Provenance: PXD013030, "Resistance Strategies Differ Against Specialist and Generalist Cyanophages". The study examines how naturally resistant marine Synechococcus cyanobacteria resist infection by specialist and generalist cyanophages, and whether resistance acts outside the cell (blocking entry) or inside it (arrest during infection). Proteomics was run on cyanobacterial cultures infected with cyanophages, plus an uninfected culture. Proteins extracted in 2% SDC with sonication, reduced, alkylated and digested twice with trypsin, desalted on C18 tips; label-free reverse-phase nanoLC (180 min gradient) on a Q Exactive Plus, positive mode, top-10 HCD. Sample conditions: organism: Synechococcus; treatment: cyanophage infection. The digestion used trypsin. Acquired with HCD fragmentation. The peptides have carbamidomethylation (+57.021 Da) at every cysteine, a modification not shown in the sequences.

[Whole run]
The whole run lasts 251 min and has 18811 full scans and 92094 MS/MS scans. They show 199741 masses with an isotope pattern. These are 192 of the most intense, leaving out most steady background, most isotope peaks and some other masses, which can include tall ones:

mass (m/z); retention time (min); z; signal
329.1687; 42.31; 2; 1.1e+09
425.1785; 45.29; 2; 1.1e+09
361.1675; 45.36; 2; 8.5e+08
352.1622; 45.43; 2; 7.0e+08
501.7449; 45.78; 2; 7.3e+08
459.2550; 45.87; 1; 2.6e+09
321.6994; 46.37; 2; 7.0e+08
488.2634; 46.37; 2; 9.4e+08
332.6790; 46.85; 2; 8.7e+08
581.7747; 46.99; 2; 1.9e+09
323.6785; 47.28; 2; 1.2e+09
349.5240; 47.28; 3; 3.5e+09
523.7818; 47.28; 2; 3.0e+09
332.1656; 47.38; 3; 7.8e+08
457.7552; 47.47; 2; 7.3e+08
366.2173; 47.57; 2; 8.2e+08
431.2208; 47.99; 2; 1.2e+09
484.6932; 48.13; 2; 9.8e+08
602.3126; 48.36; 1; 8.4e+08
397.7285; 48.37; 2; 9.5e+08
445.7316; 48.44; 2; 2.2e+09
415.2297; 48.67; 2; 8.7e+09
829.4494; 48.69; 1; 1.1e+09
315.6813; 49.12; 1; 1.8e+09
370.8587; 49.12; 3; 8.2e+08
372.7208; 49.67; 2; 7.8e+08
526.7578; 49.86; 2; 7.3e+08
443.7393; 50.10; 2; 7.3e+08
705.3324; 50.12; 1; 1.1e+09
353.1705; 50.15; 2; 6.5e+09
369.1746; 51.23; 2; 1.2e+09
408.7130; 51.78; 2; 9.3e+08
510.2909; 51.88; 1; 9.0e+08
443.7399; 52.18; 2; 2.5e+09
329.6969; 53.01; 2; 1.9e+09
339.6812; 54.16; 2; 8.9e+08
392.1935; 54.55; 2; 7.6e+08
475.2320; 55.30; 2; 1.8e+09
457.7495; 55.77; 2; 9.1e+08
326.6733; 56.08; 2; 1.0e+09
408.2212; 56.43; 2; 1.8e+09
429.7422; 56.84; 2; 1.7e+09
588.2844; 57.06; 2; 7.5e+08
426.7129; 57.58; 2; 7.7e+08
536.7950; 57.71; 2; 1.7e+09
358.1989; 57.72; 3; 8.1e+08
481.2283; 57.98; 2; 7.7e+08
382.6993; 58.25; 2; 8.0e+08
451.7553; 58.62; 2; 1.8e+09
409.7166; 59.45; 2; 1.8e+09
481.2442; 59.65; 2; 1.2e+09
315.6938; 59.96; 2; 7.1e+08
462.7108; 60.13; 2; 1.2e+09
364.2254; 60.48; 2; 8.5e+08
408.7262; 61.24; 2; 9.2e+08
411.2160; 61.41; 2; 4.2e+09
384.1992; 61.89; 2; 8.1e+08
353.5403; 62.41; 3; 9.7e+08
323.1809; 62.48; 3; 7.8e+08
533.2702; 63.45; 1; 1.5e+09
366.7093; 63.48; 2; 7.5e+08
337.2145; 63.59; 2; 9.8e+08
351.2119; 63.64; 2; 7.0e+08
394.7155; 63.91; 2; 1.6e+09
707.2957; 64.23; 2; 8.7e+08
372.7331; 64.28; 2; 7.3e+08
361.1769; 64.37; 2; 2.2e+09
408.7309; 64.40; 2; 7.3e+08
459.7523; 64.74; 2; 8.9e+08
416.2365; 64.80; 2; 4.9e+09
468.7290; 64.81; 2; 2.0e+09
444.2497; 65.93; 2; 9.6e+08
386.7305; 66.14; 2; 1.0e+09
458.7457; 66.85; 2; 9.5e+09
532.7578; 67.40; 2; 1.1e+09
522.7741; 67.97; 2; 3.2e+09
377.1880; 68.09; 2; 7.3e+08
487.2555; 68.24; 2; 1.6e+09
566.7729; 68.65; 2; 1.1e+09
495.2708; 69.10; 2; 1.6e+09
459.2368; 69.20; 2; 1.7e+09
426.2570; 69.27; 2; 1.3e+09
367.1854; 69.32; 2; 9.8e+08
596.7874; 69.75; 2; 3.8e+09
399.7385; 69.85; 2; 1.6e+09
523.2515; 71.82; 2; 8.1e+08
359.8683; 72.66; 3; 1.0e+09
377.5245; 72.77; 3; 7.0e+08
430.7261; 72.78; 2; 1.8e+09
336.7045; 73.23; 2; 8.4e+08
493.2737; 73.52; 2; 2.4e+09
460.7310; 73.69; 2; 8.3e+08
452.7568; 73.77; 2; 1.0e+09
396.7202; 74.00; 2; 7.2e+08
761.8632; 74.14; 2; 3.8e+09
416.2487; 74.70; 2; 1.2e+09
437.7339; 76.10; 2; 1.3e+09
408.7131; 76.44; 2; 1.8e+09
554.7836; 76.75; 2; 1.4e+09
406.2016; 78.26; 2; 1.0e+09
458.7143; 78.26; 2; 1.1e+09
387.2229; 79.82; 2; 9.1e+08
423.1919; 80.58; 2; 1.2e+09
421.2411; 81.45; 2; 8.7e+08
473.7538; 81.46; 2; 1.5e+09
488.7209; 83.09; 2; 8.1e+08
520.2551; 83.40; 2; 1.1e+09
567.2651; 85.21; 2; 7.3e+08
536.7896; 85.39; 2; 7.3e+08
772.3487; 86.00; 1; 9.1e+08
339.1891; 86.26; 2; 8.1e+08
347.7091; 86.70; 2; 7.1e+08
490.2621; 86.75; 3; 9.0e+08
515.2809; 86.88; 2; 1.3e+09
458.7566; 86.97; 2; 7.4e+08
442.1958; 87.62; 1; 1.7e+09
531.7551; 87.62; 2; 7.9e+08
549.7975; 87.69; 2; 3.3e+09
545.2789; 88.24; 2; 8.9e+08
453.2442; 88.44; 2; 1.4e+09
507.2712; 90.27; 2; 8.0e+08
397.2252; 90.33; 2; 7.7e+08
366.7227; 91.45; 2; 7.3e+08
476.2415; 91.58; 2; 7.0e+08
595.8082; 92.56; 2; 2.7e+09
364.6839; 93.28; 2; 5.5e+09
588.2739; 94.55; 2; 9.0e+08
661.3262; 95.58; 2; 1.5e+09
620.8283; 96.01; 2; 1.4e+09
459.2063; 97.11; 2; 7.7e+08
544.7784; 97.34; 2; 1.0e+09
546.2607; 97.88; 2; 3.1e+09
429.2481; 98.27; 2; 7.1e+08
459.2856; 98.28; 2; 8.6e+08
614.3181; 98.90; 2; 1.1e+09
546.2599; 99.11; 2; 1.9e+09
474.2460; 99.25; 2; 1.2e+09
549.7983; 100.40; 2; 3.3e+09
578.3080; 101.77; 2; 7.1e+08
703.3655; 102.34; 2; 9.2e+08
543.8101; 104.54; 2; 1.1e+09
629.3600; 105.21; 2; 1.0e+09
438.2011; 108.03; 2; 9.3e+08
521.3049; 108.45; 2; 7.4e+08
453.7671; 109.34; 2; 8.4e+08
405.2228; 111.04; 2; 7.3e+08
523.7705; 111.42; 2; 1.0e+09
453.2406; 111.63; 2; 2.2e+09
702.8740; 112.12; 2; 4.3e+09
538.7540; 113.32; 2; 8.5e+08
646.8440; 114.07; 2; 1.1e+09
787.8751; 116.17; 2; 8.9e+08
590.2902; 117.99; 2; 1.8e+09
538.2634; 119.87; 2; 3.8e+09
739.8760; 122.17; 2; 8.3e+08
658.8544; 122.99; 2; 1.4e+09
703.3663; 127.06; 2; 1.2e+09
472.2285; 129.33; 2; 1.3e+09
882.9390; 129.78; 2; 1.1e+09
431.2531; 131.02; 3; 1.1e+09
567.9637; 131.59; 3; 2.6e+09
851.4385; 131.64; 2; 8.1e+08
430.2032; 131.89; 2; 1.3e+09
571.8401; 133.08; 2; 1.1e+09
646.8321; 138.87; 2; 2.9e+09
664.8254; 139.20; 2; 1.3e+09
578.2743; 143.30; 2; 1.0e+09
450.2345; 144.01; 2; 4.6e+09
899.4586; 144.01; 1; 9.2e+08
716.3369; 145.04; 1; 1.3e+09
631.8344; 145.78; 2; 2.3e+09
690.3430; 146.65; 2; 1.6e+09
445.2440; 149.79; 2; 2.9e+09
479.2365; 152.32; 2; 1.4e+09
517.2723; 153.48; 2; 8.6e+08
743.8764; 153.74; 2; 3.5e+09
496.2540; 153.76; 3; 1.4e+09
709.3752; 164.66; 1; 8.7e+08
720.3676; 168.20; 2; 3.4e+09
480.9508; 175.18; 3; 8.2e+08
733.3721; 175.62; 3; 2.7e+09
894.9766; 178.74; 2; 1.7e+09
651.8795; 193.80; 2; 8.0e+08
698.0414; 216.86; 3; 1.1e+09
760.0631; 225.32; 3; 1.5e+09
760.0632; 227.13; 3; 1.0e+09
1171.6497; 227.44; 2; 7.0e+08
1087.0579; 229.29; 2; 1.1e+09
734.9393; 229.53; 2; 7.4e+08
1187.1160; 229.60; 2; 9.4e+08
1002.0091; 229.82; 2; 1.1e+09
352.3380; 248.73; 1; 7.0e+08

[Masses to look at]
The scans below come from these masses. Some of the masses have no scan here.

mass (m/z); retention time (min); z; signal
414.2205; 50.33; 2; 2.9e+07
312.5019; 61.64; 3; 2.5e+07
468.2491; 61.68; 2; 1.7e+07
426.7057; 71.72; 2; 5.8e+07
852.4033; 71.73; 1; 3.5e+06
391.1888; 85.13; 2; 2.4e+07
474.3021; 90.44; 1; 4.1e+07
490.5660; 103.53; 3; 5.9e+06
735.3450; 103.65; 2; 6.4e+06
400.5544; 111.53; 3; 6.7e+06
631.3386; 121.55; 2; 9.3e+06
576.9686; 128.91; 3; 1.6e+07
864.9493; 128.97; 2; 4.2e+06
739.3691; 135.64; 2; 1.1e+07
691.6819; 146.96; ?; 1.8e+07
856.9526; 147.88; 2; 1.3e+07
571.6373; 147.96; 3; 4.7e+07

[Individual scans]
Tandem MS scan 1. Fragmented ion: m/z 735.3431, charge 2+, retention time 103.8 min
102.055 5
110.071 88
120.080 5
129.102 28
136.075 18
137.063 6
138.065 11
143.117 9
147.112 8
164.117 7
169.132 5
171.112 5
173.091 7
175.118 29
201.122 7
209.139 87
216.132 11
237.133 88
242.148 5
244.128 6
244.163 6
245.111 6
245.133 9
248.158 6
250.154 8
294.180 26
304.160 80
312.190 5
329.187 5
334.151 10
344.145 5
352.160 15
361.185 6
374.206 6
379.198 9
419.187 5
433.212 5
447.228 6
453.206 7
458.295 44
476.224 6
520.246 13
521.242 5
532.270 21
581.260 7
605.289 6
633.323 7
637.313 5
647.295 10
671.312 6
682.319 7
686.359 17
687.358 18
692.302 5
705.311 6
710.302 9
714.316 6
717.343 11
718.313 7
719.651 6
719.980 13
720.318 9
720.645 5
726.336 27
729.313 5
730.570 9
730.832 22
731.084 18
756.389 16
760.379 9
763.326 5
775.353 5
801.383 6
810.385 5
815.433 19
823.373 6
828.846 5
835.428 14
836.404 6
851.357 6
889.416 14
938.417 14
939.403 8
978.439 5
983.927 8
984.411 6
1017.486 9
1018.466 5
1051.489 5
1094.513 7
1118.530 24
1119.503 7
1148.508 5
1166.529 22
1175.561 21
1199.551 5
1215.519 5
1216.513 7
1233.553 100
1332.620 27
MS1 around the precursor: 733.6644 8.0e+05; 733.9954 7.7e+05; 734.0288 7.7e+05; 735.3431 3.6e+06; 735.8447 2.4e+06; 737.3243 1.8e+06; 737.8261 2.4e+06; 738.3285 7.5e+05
Best hit: HVDTQEIDLDER
Estimated confidence: 99%
Interpreted peaks:
* 175.12 = y1
* 304.16 = y2
* 419.19 = y3
* 532.27 = y4
* 647.30 = y5
* 760.38 = y6
* 889.42 = y7
* 1017.49 = y8
* 1118.53 = y9
* 1233.55 = y10
* 1332.62 = y11
* 237.13 = b2
* 352.16 = b3
* 453.21 = b4
* 581.26 = b5
* 710.30 = b6
* 938.42 = b8
* 1166.53 = b10
* 334.15 = b3-H2O
* 692.30 = b6-H2O
* 1148.51 = b10-H2O
* 209.14 = a2
* 726.34 = p-H2O 2+
* 344.15 = DLD internal
* 102.06 = immonium E
* 110.07 = immonium H

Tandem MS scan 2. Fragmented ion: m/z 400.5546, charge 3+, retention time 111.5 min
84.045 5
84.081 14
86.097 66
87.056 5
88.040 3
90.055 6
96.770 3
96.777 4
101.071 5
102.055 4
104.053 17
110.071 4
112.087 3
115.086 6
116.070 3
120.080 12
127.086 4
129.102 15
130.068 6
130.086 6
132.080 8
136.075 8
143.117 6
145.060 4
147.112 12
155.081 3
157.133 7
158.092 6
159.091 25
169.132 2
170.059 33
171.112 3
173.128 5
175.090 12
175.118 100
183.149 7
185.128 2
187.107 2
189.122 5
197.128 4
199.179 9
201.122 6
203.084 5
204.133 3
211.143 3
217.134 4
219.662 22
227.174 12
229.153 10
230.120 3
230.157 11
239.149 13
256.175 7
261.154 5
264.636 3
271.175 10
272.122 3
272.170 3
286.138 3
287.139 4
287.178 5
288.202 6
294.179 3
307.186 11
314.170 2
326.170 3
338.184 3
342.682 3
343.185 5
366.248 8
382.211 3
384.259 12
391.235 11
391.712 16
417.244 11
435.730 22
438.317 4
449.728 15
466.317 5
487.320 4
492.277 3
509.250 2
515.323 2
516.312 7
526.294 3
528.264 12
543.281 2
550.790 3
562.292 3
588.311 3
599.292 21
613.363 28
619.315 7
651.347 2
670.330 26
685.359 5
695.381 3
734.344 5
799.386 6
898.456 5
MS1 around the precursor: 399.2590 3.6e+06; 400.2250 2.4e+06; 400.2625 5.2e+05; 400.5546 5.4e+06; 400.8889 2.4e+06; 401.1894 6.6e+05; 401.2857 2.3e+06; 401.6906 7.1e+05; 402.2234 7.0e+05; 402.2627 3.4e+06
Best hit: unassigned

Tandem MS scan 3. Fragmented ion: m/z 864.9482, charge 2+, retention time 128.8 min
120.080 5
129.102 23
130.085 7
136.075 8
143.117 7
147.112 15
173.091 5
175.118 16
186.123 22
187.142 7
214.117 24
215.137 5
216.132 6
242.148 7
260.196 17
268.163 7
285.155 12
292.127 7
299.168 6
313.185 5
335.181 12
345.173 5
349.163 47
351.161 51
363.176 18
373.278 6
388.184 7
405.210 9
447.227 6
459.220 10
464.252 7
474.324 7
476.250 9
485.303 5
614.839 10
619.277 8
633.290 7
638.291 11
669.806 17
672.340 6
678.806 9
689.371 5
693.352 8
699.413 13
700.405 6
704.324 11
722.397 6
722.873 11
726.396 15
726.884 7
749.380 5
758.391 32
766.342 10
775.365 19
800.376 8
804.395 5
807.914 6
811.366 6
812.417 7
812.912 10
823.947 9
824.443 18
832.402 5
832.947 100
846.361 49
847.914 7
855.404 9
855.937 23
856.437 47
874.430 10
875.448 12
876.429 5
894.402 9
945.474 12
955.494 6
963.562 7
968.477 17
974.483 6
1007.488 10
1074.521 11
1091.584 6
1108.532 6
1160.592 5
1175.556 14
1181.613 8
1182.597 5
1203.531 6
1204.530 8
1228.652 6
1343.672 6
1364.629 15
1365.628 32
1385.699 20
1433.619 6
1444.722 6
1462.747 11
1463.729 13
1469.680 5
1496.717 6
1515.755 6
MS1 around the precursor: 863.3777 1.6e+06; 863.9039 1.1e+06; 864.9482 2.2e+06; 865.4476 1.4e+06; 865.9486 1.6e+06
Best hit: NVATDHQQLTM(+15.99)TILK
Estimated confidence: 99%
Interpreted peaks:
* 147.11 = y1
* 260.20 = y2
* 373.28 = y3
* 474.32 = y4
* 722.40 = y6
* 963.56 = y8
* 1228.65 = y10
* 614.84 = y10 2+
* 1343.67 = y11
* 672.34 = y11 2+
* 1444.72 = y12
* 722.87 = y12 2+
* 1515.76 = y13
* 758.39 = y13 2+
* 807.91 = y14 2+
* 214.12 = b2
* 285.16 = b3
* 638.29 = b6
* 766.34 = b7
* 894.40 = b8
* 1007.49 = b9
* 1108.53 = b10
* 678.81 = b12 2+
* 1469.68 = b13
* 129.10 = y1-H2O
* 130.09 = y1-NH3
* 726.40 = y13-CH4SO 2+
* 749.38 = y13-H2O 2+
* 619.28 = b11-H2O 2+
* 669.81 = b12-H2O 2+
* 186.12 = a2
* 832.95 = p-CH4SO 2+
* 855.94 = p-H2O 2+
* 856.44 = p-NH3 2+

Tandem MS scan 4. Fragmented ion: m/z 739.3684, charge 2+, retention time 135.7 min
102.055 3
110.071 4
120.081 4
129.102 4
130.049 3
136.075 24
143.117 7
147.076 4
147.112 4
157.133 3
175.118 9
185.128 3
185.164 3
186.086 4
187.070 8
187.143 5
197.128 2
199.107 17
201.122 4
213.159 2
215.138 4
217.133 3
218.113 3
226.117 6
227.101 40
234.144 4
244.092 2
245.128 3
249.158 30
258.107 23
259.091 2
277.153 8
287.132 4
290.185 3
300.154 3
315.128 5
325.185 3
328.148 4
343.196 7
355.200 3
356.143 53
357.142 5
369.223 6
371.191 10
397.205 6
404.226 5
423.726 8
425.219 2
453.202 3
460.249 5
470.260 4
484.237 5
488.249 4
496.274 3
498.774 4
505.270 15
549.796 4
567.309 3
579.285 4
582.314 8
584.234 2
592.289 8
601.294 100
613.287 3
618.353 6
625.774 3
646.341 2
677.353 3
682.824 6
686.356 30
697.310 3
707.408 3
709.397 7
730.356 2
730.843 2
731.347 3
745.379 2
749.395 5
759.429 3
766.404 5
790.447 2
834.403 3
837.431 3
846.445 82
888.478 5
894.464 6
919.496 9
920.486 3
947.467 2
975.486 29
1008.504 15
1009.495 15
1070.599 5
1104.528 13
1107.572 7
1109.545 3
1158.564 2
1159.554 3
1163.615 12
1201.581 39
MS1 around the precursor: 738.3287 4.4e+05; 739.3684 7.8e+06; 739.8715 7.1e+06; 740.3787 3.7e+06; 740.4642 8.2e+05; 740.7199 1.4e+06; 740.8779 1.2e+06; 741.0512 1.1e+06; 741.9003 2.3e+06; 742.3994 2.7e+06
Best hit: LYPQ(+0.98)EPMITTQR
Estimated confidence: 99%
Interpreted peaks:
* 175.12 = y1
* 404.23 = y3
* 505.27 = y4
* 618.35 = y5
* 749.40 = y6
* 846.45 = y7
* 423.73 = y7 2+
* 975.49 = y8
* 488.25 = y8 2+
* 1104.53 = y9
* 1201.58 = y10
* 601.29 = y10 2+
* 682.82 = y11 2+
* 277.15 = b2
* 592.29 = y10-H2O 2+
* 249.16 = a2
* 730.36 = p-H2O 2+
* 187.14 = IT-CO internal
* 197.13 = IT-H2O internal
* 199.11 = PQ(+0.98)-CO internal
* 215.14 = IT internal
* 227.10 = PQ(+0.98) internal
* 245.13 = MI internal
* 259.09 = Q(+0.98)E internal
* 356.14 = PQ(+0.98)E internal
* 584.23 = PQ(+0.98)EPM internal
* 102.06 = immonium E
* 136.08 = immonium Y

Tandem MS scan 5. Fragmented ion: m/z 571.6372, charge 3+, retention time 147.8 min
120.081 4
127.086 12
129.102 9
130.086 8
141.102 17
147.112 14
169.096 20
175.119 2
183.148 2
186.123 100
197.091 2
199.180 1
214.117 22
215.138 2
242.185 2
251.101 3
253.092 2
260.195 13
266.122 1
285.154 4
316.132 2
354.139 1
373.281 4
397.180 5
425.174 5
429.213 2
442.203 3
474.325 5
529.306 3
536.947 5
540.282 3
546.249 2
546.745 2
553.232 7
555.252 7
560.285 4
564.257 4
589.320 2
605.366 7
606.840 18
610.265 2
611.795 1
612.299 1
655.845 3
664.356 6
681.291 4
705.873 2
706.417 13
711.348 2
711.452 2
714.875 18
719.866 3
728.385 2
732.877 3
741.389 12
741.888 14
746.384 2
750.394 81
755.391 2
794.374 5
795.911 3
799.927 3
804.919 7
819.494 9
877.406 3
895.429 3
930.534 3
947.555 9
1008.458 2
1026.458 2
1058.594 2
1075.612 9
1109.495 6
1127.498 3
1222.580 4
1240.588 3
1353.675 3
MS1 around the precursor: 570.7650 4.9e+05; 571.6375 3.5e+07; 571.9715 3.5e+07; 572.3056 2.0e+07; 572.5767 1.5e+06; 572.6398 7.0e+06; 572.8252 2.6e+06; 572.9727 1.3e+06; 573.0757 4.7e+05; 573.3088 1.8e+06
Compared with scan 3, the neutral mass is about 15.99 Da lighter. Shared peaks include scan 3's b2, b3, y1, y2, y3 and y4. Shifted by that mass, divided by the ion's charge: scan 3's y6 to 706.42, y8 to 947.56, y10 2+ to 606.84, y11 2+ to 664.36, y12 2+ to 714.88.
Best hit: NVATDHQQLTMTILK
Estimated confidence: 99%
Interpreted peaks:
* 147.11 = y1
* 260.20 = y2
* 373.28 = y3
* 474.33 = y4
* 605.37 = y5
* 706.42 = y6
* 819.49 = y7
* 947.56 = y8
* 1075.61 = y9
* 606.84 = y10 2+
* 664.36 = y11 2+
* 714.88 = y12 2+
* 750.39 = y13 2+
* 799.93 = y14 2+
* 214.12 = b2
* 285.15 = b3
* 129.10 = y1-H2O
* 130.09 = y1-NH3
* 242.19 = y2-H2O
* 930.53 = y8-NH3
* 1058.59 = y9-NH3
* 529.31 = y9-H2O 2+
* 655.85 = y11-NH3 2+
* 705.87 = y12-H2O 2+
* 741.39 = y13-H2O 2+
* 741.89 = y13-NH3 2+
* 197.09 = b2-NH3
* 186.12 = a2
* 215.14 = LT internal
* 253.09 = DH internal
* 266.12 = HQ internal
* 354.14 = TDH internal
* 425.17 = ATDH internal

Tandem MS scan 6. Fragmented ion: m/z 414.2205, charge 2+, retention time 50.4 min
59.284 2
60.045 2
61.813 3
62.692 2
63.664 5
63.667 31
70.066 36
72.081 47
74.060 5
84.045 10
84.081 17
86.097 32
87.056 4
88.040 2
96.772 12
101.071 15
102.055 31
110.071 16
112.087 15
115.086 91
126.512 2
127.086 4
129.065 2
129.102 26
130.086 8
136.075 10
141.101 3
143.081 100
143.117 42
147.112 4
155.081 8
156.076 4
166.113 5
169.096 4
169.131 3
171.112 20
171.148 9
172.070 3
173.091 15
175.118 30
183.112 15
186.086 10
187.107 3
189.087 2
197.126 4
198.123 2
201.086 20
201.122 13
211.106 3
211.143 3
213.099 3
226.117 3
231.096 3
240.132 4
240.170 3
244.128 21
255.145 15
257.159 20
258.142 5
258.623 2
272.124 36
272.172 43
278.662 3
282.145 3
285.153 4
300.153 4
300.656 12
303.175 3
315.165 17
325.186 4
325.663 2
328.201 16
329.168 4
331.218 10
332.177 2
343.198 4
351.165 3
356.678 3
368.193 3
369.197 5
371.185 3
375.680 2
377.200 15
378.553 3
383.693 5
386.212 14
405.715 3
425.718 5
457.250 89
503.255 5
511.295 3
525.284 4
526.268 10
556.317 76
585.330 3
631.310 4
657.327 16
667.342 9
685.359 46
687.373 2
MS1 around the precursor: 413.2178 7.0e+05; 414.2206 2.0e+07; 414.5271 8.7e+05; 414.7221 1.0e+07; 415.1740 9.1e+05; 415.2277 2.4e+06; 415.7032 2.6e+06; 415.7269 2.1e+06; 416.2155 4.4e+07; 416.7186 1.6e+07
Best hit: AAEVANPR
Estimated confidence: 99%
Interpreted peaks:
* 175.12 = y1
* 272.17 = y2
* 386.21 = y3
* 457.25 = y4
* 556.32 = y5
* 278.66 = y5 2+
* 685.36 = y6
* 143.08 = b2
* 272.12 = b3
* 255.15 = y2-NH3
* 667.34 = y6-H2O
* 115.09 = a2
* 244.13 = a3
* 143.12 = VA-CO internal
* 171.11 = VA internal
* 173.09 = AE-CO internal
* 186.09 = AN internal
* 201.09 = AE internal
* 282.15 = AEV-H2O internal
* 285.15 = VAN internal
* 300.15 = AEV internal
* 70.07 = immonium P
* 72.08 = immonium V
* 84.05 = immonium E-H2O
* 87.06 = immonium N
* 102.06 = immonium E
* 112.09 = immonium R-NH3

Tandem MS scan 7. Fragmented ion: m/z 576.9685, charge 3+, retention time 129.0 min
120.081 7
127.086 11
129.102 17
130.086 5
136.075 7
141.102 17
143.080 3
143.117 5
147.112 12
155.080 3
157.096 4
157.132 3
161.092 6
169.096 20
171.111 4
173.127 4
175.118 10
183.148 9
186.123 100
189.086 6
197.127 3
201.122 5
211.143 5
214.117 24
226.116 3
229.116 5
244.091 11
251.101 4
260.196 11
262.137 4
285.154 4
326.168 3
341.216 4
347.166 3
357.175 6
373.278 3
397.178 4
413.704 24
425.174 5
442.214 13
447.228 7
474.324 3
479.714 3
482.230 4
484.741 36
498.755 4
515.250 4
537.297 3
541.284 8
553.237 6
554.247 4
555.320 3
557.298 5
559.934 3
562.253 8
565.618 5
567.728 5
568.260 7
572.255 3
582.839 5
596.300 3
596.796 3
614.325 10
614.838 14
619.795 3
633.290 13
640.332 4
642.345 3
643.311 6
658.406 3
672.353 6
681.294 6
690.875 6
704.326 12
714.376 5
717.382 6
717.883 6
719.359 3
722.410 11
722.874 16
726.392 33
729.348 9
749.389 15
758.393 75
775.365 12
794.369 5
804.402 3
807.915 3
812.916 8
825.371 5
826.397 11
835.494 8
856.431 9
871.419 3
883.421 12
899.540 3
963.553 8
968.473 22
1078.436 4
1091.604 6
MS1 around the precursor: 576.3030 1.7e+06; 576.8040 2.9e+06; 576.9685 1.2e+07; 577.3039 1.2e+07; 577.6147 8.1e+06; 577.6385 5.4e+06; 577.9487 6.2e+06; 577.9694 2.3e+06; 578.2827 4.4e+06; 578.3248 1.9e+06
Same neutral mass as scan 3, in a different charge state and at about the same time. Shared peaks include that scan's y3, y4, y6, y8, y10 2+, y11 2+, y12 2+ and y13 2+.
Best hit: NVATDHQQLTM(+15.99)TILK
Estimated confidence: 99%
Interpreted peaks:
* 147.11 = y1
* 260.20 = y2
* 373.28 = y3
* 474.32 = y4
* 722.41 = y6
* 835.49 = y7
* 963.55 = y8
* 1091.60 = y9
* 614.84 = y10 2+
* 672.35 = y11 2+
* 722.87 = y12 2+
* 758.39 = y13 2+
* 214.12 = b2
* 285.15 = b3
* 129.10 = y1-H2O
* 130.09 = y1-NH3
* 537.30 = y9-H2O 2+
* 582.84 = y10-CH4SO 2+
* 690.88 = y12-CH4SO 2+
* 726.39 = y13-CH4SO 2+
* 749.39 = y13-H2O 2+
* 186.12 = a2
* 425.17 = ATDH internal

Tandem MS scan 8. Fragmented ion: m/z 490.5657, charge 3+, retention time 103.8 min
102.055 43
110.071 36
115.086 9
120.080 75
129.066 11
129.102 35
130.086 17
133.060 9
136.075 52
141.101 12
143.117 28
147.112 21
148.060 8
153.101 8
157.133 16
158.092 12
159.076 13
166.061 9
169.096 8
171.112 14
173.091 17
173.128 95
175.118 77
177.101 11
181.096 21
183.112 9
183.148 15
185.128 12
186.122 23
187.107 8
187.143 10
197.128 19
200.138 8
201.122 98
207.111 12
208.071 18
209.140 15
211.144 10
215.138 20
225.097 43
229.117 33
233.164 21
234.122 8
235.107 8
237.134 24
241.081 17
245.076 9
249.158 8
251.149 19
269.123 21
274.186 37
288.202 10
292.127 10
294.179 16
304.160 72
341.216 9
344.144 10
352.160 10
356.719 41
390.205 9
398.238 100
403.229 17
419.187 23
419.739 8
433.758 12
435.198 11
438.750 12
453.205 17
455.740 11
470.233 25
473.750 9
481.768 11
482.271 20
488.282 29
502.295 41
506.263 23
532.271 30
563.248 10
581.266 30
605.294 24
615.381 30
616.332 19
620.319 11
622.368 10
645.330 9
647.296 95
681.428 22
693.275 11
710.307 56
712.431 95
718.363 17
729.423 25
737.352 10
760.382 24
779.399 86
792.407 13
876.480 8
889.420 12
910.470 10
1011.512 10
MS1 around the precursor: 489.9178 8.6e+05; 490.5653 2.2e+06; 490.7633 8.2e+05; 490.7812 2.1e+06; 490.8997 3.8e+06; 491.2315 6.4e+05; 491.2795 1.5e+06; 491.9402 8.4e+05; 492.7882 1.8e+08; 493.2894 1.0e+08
Same neutral mass as scan 1, in a different charge state and at about the same time. Shared peaks include that scan's b6, y1, y2, y3, y4, y5, y6 and y7.
Best hit: HVDTQEIDLDER
Estimated confidence: 99%
Interpreted peaks:
* 175.12 = y1
* 304.16 = y2
* 419.19 = y3
* 532.27 = y4
* 647.30 = y5
* 760.38 = y6
* 889.42 = y7
* 237.13 = b2
* 352.16 = b3
* 453.21 = b4
* 581.27 = b5
* 710.31 = b6
* 158.09 = y1-NH3
* 435.20 = b4-H2O
* 563.25 = b5-H2O
* 693.28 = b6-NH3
* 209.14 = a2
* 344.14 = DLD internal
* 102.06 = immonium E
* 110.07 = immonium H

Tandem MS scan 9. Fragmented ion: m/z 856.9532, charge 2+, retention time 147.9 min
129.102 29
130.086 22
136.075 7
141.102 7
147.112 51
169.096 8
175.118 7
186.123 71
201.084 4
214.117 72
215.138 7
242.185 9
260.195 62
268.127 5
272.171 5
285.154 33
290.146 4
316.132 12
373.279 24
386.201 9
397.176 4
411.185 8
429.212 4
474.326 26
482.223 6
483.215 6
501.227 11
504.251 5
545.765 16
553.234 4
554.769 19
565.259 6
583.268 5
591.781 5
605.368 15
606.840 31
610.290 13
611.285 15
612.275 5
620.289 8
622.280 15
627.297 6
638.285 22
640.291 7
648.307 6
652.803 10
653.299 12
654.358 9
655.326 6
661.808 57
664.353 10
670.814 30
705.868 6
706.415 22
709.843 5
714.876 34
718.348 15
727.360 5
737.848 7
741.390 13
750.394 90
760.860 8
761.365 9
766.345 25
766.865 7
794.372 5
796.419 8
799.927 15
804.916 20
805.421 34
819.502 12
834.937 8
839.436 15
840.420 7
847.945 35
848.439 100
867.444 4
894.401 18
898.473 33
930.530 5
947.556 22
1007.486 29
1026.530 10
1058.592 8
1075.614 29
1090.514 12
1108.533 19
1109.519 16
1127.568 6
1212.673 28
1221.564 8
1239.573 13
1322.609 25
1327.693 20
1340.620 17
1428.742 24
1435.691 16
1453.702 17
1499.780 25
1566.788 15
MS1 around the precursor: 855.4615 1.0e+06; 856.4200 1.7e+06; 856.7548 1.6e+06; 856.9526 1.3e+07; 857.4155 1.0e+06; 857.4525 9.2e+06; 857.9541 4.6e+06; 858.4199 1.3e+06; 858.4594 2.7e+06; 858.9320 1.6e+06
The same neutral mass as scan 5, in a different charge state and at about the same time. The peaks in common include that scan's y7, y8, y9, y10 2+, y11 2+, y12 2+, y13 2+ and y14 2+.
Best hit: NVATDHQQLTMTILK
Estimated confidence: 99%
Interpreted peaks:
* 147.11 = y1
* 260.20 = y2
* 373.28 = y3
* 474.33 = y4
* 605.37 = y5
* 706.42 = y6
* 819.50 = y7
* 947.56 = y8
* 1075.61 = y9
* 1212.67 = y10
* 606.84 = y10 2+
* 1327.69 = y11
* 664.35 = y11 2+
* 1428.74 = y12
* 714.88 = y12 2+
* 1499.78 = y13
* 750.39 = y13 2+
* 799.93 = y14 2+
* 214.12 = b2
* 285.15 = b3
* 386.20 = b4
* 501.23 = b5
* 638.29 = b6
* 766.35 = b7
* 894.40 = b8
* 1007.49 = b9
* 504.25 = b9 2+
* 1108.53 = b10
* 554.77 = b10 2+
* 1239.57 = b11
* 620.29 = b11 2+
* 1340.62 = b12
* 670.81 = b12 2+
* 1453.70 = b13
* 727.36 = b13 2+
* 1566.79 = b14
* 129.10 = y1-H2O
* 130.09 = y1-NH3
* 242.19 = y2-H2O
* 930.53 = y8-NH3
* 1058.59 = y9-NH3
* 705.87 = y12-H2O 2+
* 741.39 = y13-H2O 2+
* 268.13 = b3-NH3
* 483.22 = b5-H2O
* 1090.51 = b10-H2O
* 545.77 = b10-H2O 2+
* 1221.56 = b11-H2O
* 611.29 = b11-H2O 2+
* 1322.61 = b12-H2O
* 661.81 = b12-H2O 2+
* 1435.69 = b13-H2O
* 718.35 = b13-H2O 2+
* 186.12 = a2
* 610.29 = a6
* 847.95 = p-H2O 2+
* 848.44 = p-NH3 2+
* 215.14 = LT internal

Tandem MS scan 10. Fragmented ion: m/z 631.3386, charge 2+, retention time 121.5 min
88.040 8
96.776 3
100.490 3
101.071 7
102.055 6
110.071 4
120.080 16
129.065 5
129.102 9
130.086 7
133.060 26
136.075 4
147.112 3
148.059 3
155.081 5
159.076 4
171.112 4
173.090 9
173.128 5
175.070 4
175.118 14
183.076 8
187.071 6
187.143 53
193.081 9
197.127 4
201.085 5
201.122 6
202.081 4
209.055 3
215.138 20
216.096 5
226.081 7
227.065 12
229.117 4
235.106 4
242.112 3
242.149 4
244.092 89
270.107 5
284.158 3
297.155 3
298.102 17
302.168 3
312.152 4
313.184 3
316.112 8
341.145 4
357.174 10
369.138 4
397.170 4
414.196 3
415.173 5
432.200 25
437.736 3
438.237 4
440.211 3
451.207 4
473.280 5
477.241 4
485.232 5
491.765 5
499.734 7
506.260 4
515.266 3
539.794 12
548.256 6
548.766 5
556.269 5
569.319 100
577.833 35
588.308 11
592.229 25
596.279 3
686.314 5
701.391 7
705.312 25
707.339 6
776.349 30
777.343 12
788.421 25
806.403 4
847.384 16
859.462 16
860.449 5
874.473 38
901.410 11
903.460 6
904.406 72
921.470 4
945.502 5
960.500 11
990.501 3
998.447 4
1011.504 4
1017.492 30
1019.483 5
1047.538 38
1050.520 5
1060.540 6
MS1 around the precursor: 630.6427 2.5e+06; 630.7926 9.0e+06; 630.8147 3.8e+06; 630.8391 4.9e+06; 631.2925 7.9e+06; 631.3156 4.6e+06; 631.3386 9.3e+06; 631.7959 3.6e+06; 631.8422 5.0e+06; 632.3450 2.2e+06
Best hit: TLSTASIDQVAR
Estimated confidence: 99%
Interpreted peaks:
* 175.12 = y1
* 473.28 = y4
* 588.31 = y5
* 701.39 = y6
* 788.42 = y7
* 859.46 = y8
* 960.50 = y9
* 1047.54 = y10
* 215.14 = b2
* 302.17 = b3
* 515.27 = y10-H2O 2+
* 197.13 = b2-H2O
* 284.16 = b3-H2O
* 187.14 = a2
* 88.04 = immonium D
* 101.07 = immonium Q

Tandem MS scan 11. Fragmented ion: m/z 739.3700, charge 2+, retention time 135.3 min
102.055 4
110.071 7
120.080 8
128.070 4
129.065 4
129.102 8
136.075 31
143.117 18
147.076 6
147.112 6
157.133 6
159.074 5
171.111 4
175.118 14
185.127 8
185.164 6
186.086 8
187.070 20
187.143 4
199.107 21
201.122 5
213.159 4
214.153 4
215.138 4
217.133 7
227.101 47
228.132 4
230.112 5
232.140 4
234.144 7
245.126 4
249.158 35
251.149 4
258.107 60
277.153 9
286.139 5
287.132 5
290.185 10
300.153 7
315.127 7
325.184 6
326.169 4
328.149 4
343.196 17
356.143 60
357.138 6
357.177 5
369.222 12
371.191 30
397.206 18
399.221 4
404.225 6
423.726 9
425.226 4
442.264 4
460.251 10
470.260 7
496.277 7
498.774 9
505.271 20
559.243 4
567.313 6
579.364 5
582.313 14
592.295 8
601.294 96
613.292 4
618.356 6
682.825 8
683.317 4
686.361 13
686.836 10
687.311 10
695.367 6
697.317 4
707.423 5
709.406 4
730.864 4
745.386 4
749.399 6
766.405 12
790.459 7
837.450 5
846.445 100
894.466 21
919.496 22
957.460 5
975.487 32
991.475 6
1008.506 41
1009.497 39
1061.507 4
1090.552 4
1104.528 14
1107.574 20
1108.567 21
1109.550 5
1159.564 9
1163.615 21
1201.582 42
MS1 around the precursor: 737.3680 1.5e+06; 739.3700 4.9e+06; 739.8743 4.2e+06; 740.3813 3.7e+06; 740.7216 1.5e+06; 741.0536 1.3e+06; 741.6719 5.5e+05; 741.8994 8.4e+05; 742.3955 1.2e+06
The same precursor as scan 4 and at about the same time. The peaks in common include that scan's y6, y7, y7 2+, y8, y9, y10, y10 2+ and y11 2+.
Best hit: LYPQ(+0.98)EPMITTQR
Estimated confidence: 99%
Interpreted peaks:
* 175.12 = y1
* 404.23 = y3
* 505.27 = y4
* 618.36 = y5
* 749.40 = y6
* 846.45 = y7
* 423.73 = y7 2+
* 975.49 = y8
* 1104.53 = y9
* 1201.58 = y10
* 601.29 = y10 2+
* 682.83 = y11 2+
* 277.15 = b2
* 592.30 = y10-H2O 2+
* 249.16 = a2
* 356.14 = PQ(+0.98)E internal
* 697.32 = PQ(+0.98)EPMI internal
* 102.06 = immonium E
* 136.08 = immonium Y

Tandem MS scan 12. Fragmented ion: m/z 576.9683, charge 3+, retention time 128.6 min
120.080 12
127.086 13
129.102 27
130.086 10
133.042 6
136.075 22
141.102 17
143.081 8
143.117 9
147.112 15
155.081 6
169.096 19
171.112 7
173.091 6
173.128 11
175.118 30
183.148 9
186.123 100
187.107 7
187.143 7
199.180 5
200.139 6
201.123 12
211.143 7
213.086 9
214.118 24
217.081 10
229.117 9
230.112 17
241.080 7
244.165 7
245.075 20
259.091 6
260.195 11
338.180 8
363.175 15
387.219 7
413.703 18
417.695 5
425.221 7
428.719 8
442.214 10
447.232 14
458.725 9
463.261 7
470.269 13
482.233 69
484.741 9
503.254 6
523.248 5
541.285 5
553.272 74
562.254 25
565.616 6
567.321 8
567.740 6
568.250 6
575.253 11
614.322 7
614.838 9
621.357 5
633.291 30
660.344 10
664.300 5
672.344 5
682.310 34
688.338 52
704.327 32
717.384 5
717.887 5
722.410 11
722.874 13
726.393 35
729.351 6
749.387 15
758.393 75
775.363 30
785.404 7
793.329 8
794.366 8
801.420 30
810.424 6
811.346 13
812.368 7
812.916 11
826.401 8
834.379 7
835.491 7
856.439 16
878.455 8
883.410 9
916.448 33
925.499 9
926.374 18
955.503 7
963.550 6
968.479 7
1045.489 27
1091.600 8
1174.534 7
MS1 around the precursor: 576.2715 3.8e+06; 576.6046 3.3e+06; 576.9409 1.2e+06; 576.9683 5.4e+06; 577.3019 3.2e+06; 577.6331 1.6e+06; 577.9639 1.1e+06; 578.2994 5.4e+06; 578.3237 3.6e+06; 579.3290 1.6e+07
Same precursor as scan 7 and at about the same time. Recurring here: that scan's y6, y7, y8, y9, y10 2+, y11 2+, y12 2+ and y13 2+.
Best hit: NVATDHQQLTM(+15.99)TILK
Estimated confidence: 99%
Interpreted peaks:
* 147.11 = y1
* 260.20 = y2
* 187.14 = y3 2+
* 621.36 = y5
* 722.41 = y6
* 835.49 = y7
* 963.55 = y8
* 1091.60 = y9
* 614.84 = y10 2+
* 672.34 = y11 2+
* 722.87 = y12 2+
* 758.39 = y13 2+
* 214.12 = b2
* 129.10 = y1-H2O
* 130.09 = y1-NH3
* 726.39 = y13-CH4SO 2+
* 749.39 = y13-H2O 2+
* 186.12 = a2

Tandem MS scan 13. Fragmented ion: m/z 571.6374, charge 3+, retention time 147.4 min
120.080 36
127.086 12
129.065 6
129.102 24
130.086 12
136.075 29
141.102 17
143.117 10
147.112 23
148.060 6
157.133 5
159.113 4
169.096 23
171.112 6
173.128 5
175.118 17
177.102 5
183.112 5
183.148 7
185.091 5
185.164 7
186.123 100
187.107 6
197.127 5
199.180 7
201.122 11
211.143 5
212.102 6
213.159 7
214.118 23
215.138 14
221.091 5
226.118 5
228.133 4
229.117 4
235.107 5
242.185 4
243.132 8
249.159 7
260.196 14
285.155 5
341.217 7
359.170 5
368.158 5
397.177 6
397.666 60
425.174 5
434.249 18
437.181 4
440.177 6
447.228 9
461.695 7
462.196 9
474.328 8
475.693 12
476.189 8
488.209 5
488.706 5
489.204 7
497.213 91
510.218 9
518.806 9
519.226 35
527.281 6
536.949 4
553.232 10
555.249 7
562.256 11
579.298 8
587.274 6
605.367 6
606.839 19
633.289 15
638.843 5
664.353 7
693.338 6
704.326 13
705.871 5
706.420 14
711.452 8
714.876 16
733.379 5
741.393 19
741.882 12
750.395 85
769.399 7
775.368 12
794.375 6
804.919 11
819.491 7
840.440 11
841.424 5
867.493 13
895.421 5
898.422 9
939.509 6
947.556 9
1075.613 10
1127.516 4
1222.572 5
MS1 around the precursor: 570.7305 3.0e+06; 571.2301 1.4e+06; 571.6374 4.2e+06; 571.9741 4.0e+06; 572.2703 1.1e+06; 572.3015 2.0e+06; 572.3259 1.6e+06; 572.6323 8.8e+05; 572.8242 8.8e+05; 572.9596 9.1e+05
The same precursor as scan 5 and at about the same time. Shared peaks include scan 5's y6, y7, y8, y9, y10 2+, y11 2+, y12 2+ and y13 2+.
Best hit: NVATDHQQLTMTILK
Estimated confidence: 99%
Interpreted peaks:
* 147.11 = y1
* 260.20 = y2
* 474.33 = y4
* 605.37 = y5
* 706.42 = y6
* 819.49 = y7
* 947.56 = y8
* 1075.61 = y9
* 606.84 = y10 2+
* 664.35 = y11 2+
* 714.88 = y12 2+
* 750.40 = y13 2+
* 214.12 = b2
* 285.16 = b3
* 129.10 = y1-H2O
* 130.09 = y1-NH3
* 242.19 = y2-H2O
* 705.87 = y12-H2O 2+
* 741.39 = y13-H2O 2+
* 741.88 = y13-NH3 2+
* 186.12 = a2
* 425.17 = ATDH internal
* 447.23 = LTMT internal

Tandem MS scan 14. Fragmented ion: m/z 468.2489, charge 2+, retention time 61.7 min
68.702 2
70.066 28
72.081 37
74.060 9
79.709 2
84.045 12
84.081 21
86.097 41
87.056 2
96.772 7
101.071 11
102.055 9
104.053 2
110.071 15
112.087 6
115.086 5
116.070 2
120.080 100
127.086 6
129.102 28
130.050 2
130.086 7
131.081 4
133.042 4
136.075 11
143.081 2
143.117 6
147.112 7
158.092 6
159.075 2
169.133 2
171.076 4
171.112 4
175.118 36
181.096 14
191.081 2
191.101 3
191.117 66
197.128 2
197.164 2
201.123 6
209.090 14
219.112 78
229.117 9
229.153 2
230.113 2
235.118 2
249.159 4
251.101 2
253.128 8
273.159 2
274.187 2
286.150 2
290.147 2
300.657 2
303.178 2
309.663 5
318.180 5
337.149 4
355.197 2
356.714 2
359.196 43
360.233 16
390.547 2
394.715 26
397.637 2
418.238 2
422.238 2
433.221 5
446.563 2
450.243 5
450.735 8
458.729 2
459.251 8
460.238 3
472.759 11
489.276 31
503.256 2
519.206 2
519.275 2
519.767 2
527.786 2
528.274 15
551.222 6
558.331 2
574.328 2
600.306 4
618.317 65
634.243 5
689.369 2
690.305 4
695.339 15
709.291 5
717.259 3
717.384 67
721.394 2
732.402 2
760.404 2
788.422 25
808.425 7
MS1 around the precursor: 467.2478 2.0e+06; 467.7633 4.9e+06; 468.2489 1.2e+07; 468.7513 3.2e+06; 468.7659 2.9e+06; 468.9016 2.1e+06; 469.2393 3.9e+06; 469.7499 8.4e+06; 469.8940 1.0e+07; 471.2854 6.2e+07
Best hit: FAVEEGKR
Estimated confidence: 99%
Interpreted peaks:
* 175.12 = y1
* 360.23 = y3
* 489.28 = y4
* 618.32 = y5
* 309.66 = y5 2+
* 717.38 = y6
* 359.20 = y6 2+
* 788.42 = y7
* 394.72 = y7 2+
* 219.11 = b2
* 318.18 = b3
* 158.09 = y1-NH3
* 600.31 = y5-H2O
* 300.66 = y5-H2O 2+
* 191.12 = a2
* 143.12 = AV-CO internal
* 171.11 = AV internal
* 201.12 = VE-CO internal
* 229.12 = VE internal
* 72.08 = immonium V
* 84.05 = immonium E-H2O
* 84.08 = immonium K-NH3
* 102.06 = immonium E
* 112.09 = immonium R-NH3
* 120.08 = immonium F

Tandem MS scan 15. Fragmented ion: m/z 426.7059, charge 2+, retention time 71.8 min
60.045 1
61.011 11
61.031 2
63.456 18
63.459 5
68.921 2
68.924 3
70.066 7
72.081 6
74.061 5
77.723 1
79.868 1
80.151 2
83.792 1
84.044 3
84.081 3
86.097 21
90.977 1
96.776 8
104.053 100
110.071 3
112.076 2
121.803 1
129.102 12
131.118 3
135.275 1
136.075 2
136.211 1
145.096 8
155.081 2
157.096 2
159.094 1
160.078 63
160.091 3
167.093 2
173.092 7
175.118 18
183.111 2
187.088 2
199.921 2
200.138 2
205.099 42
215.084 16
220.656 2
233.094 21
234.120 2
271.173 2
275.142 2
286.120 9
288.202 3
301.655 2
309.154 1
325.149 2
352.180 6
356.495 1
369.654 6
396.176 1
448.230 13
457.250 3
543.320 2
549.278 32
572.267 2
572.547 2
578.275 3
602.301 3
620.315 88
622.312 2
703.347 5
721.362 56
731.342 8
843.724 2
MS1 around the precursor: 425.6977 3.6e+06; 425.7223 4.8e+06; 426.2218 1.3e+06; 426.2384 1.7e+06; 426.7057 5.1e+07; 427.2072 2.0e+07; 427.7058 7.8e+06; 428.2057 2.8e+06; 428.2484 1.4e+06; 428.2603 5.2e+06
Best hit: MTATCLR
Estimated confidence: 99%
Interpreted peaks:
* 175.12 = y1
* 288.20 = y2
* 448.23 = y3
* 549.28 = y4
* 275.14 = y4 2+
* 620.32 = y5
* 721.36 = y6
* 233.09 = b2
* 271.17 = y2-NH3
* 602.30 = y5-H2O
* 301.66 = y5-H2O 2+
* 703.35 = y6-H2O
* 352.18 = y6-H2O 2+
* 215.08 = b2-H2O
* 286.12 = b3-H2O
* 205.10 = a2
* 145.10 = TA-CO internal
* 155.08 = TA-H2O internal
* 173.09 = TA internal
* 74.06 = immonium T
* 86.10 = immonium L/I
* 104.05 = immonium M

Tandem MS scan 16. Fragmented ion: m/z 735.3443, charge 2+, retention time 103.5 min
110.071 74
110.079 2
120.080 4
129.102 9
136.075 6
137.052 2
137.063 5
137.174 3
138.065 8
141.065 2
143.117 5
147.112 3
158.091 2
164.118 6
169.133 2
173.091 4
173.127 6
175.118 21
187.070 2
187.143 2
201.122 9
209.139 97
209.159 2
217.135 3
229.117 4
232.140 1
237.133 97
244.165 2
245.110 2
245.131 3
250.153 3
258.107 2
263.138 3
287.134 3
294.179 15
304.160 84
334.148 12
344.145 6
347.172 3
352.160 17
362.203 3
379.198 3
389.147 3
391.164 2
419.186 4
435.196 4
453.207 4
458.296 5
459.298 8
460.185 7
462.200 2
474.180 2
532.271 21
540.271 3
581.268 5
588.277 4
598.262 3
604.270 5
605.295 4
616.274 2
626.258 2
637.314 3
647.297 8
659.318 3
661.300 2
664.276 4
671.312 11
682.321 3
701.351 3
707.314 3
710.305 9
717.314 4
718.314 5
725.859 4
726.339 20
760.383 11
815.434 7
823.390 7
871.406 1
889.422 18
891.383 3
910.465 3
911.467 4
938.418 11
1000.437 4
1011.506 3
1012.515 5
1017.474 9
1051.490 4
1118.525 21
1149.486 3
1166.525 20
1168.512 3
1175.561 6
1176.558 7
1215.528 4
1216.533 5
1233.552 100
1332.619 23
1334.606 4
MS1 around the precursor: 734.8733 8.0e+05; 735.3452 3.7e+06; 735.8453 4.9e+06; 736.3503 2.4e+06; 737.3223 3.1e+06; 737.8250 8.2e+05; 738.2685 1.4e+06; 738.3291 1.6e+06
The same neutral mass as scan 8, at another charge and at about the same time. Recurring here: that scan's b6, y1, y2, y3, y4, y5, y6 and y7.
Best hit: HVDTQEIDLDER
Estimated confidence: 99%
Interpreted peaks:
* 175.12 = y1
* 304.16 = y2
* 419.19 = y3
* 532.27 = y4
* 647.30 = y5
* 760.38 = y6
* 889.42 = y7
* 1017.47 = y8
* 1118.53 = y9
* 1233.55 = y10
* 1332.62 = y11
* 237.13 = b2
* 352.16 = b3
* 453.21 = b4
* 581.27 = b5
* 710.31 = b6
* 823.39 = b7
* 938.42 = b8
* 1051.49 = b9
* 1166.53 = b10
* 158.09 = y1-NH3
* 287.13 = y2-NH3
* 871.41 = y7-H2O
* 1216.53 = y10-NH3
* 334.15 = b3-H2O
* 435.20 = b4-H2O
* 209.14 = a2
* 726.34 = p-H2O 2+
* 201.12 = ID-CO internal
* 229.12 = ID internal
* 258.11 = QE internal
* 344.15 = DLD internal
* 474.18 = DTQE internal
* 110.07 = immonium H

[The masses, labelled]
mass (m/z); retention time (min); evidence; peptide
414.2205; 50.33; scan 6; AAEVANPR
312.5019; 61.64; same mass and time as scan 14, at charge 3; FAVEEGKR
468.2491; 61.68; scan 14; FAVEEGKR
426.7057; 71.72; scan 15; MTATCLR
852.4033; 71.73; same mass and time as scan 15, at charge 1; MTATCLR
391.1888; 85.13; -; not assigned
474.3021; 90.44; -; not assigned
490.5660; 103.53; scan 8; HVDTQEIDLDER
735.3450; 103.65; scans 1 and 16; HVDTQEIDLDER
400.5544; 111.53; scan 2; not assigned
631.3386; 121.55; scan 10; TLSTASIDQVAR
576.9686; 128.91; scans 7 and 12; NVATDHQQLTM(+15.99)TILK
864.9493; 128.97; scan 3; NVATDHQQLTM(+15.99)TILK
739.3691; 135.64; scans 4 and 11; LYPQ(+0.98)EPMITTQR
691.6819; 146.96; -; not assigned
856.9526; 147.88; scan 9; NVATDHQQLTMTILK
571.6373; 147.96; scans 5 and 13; NVATDHQQLTMTILK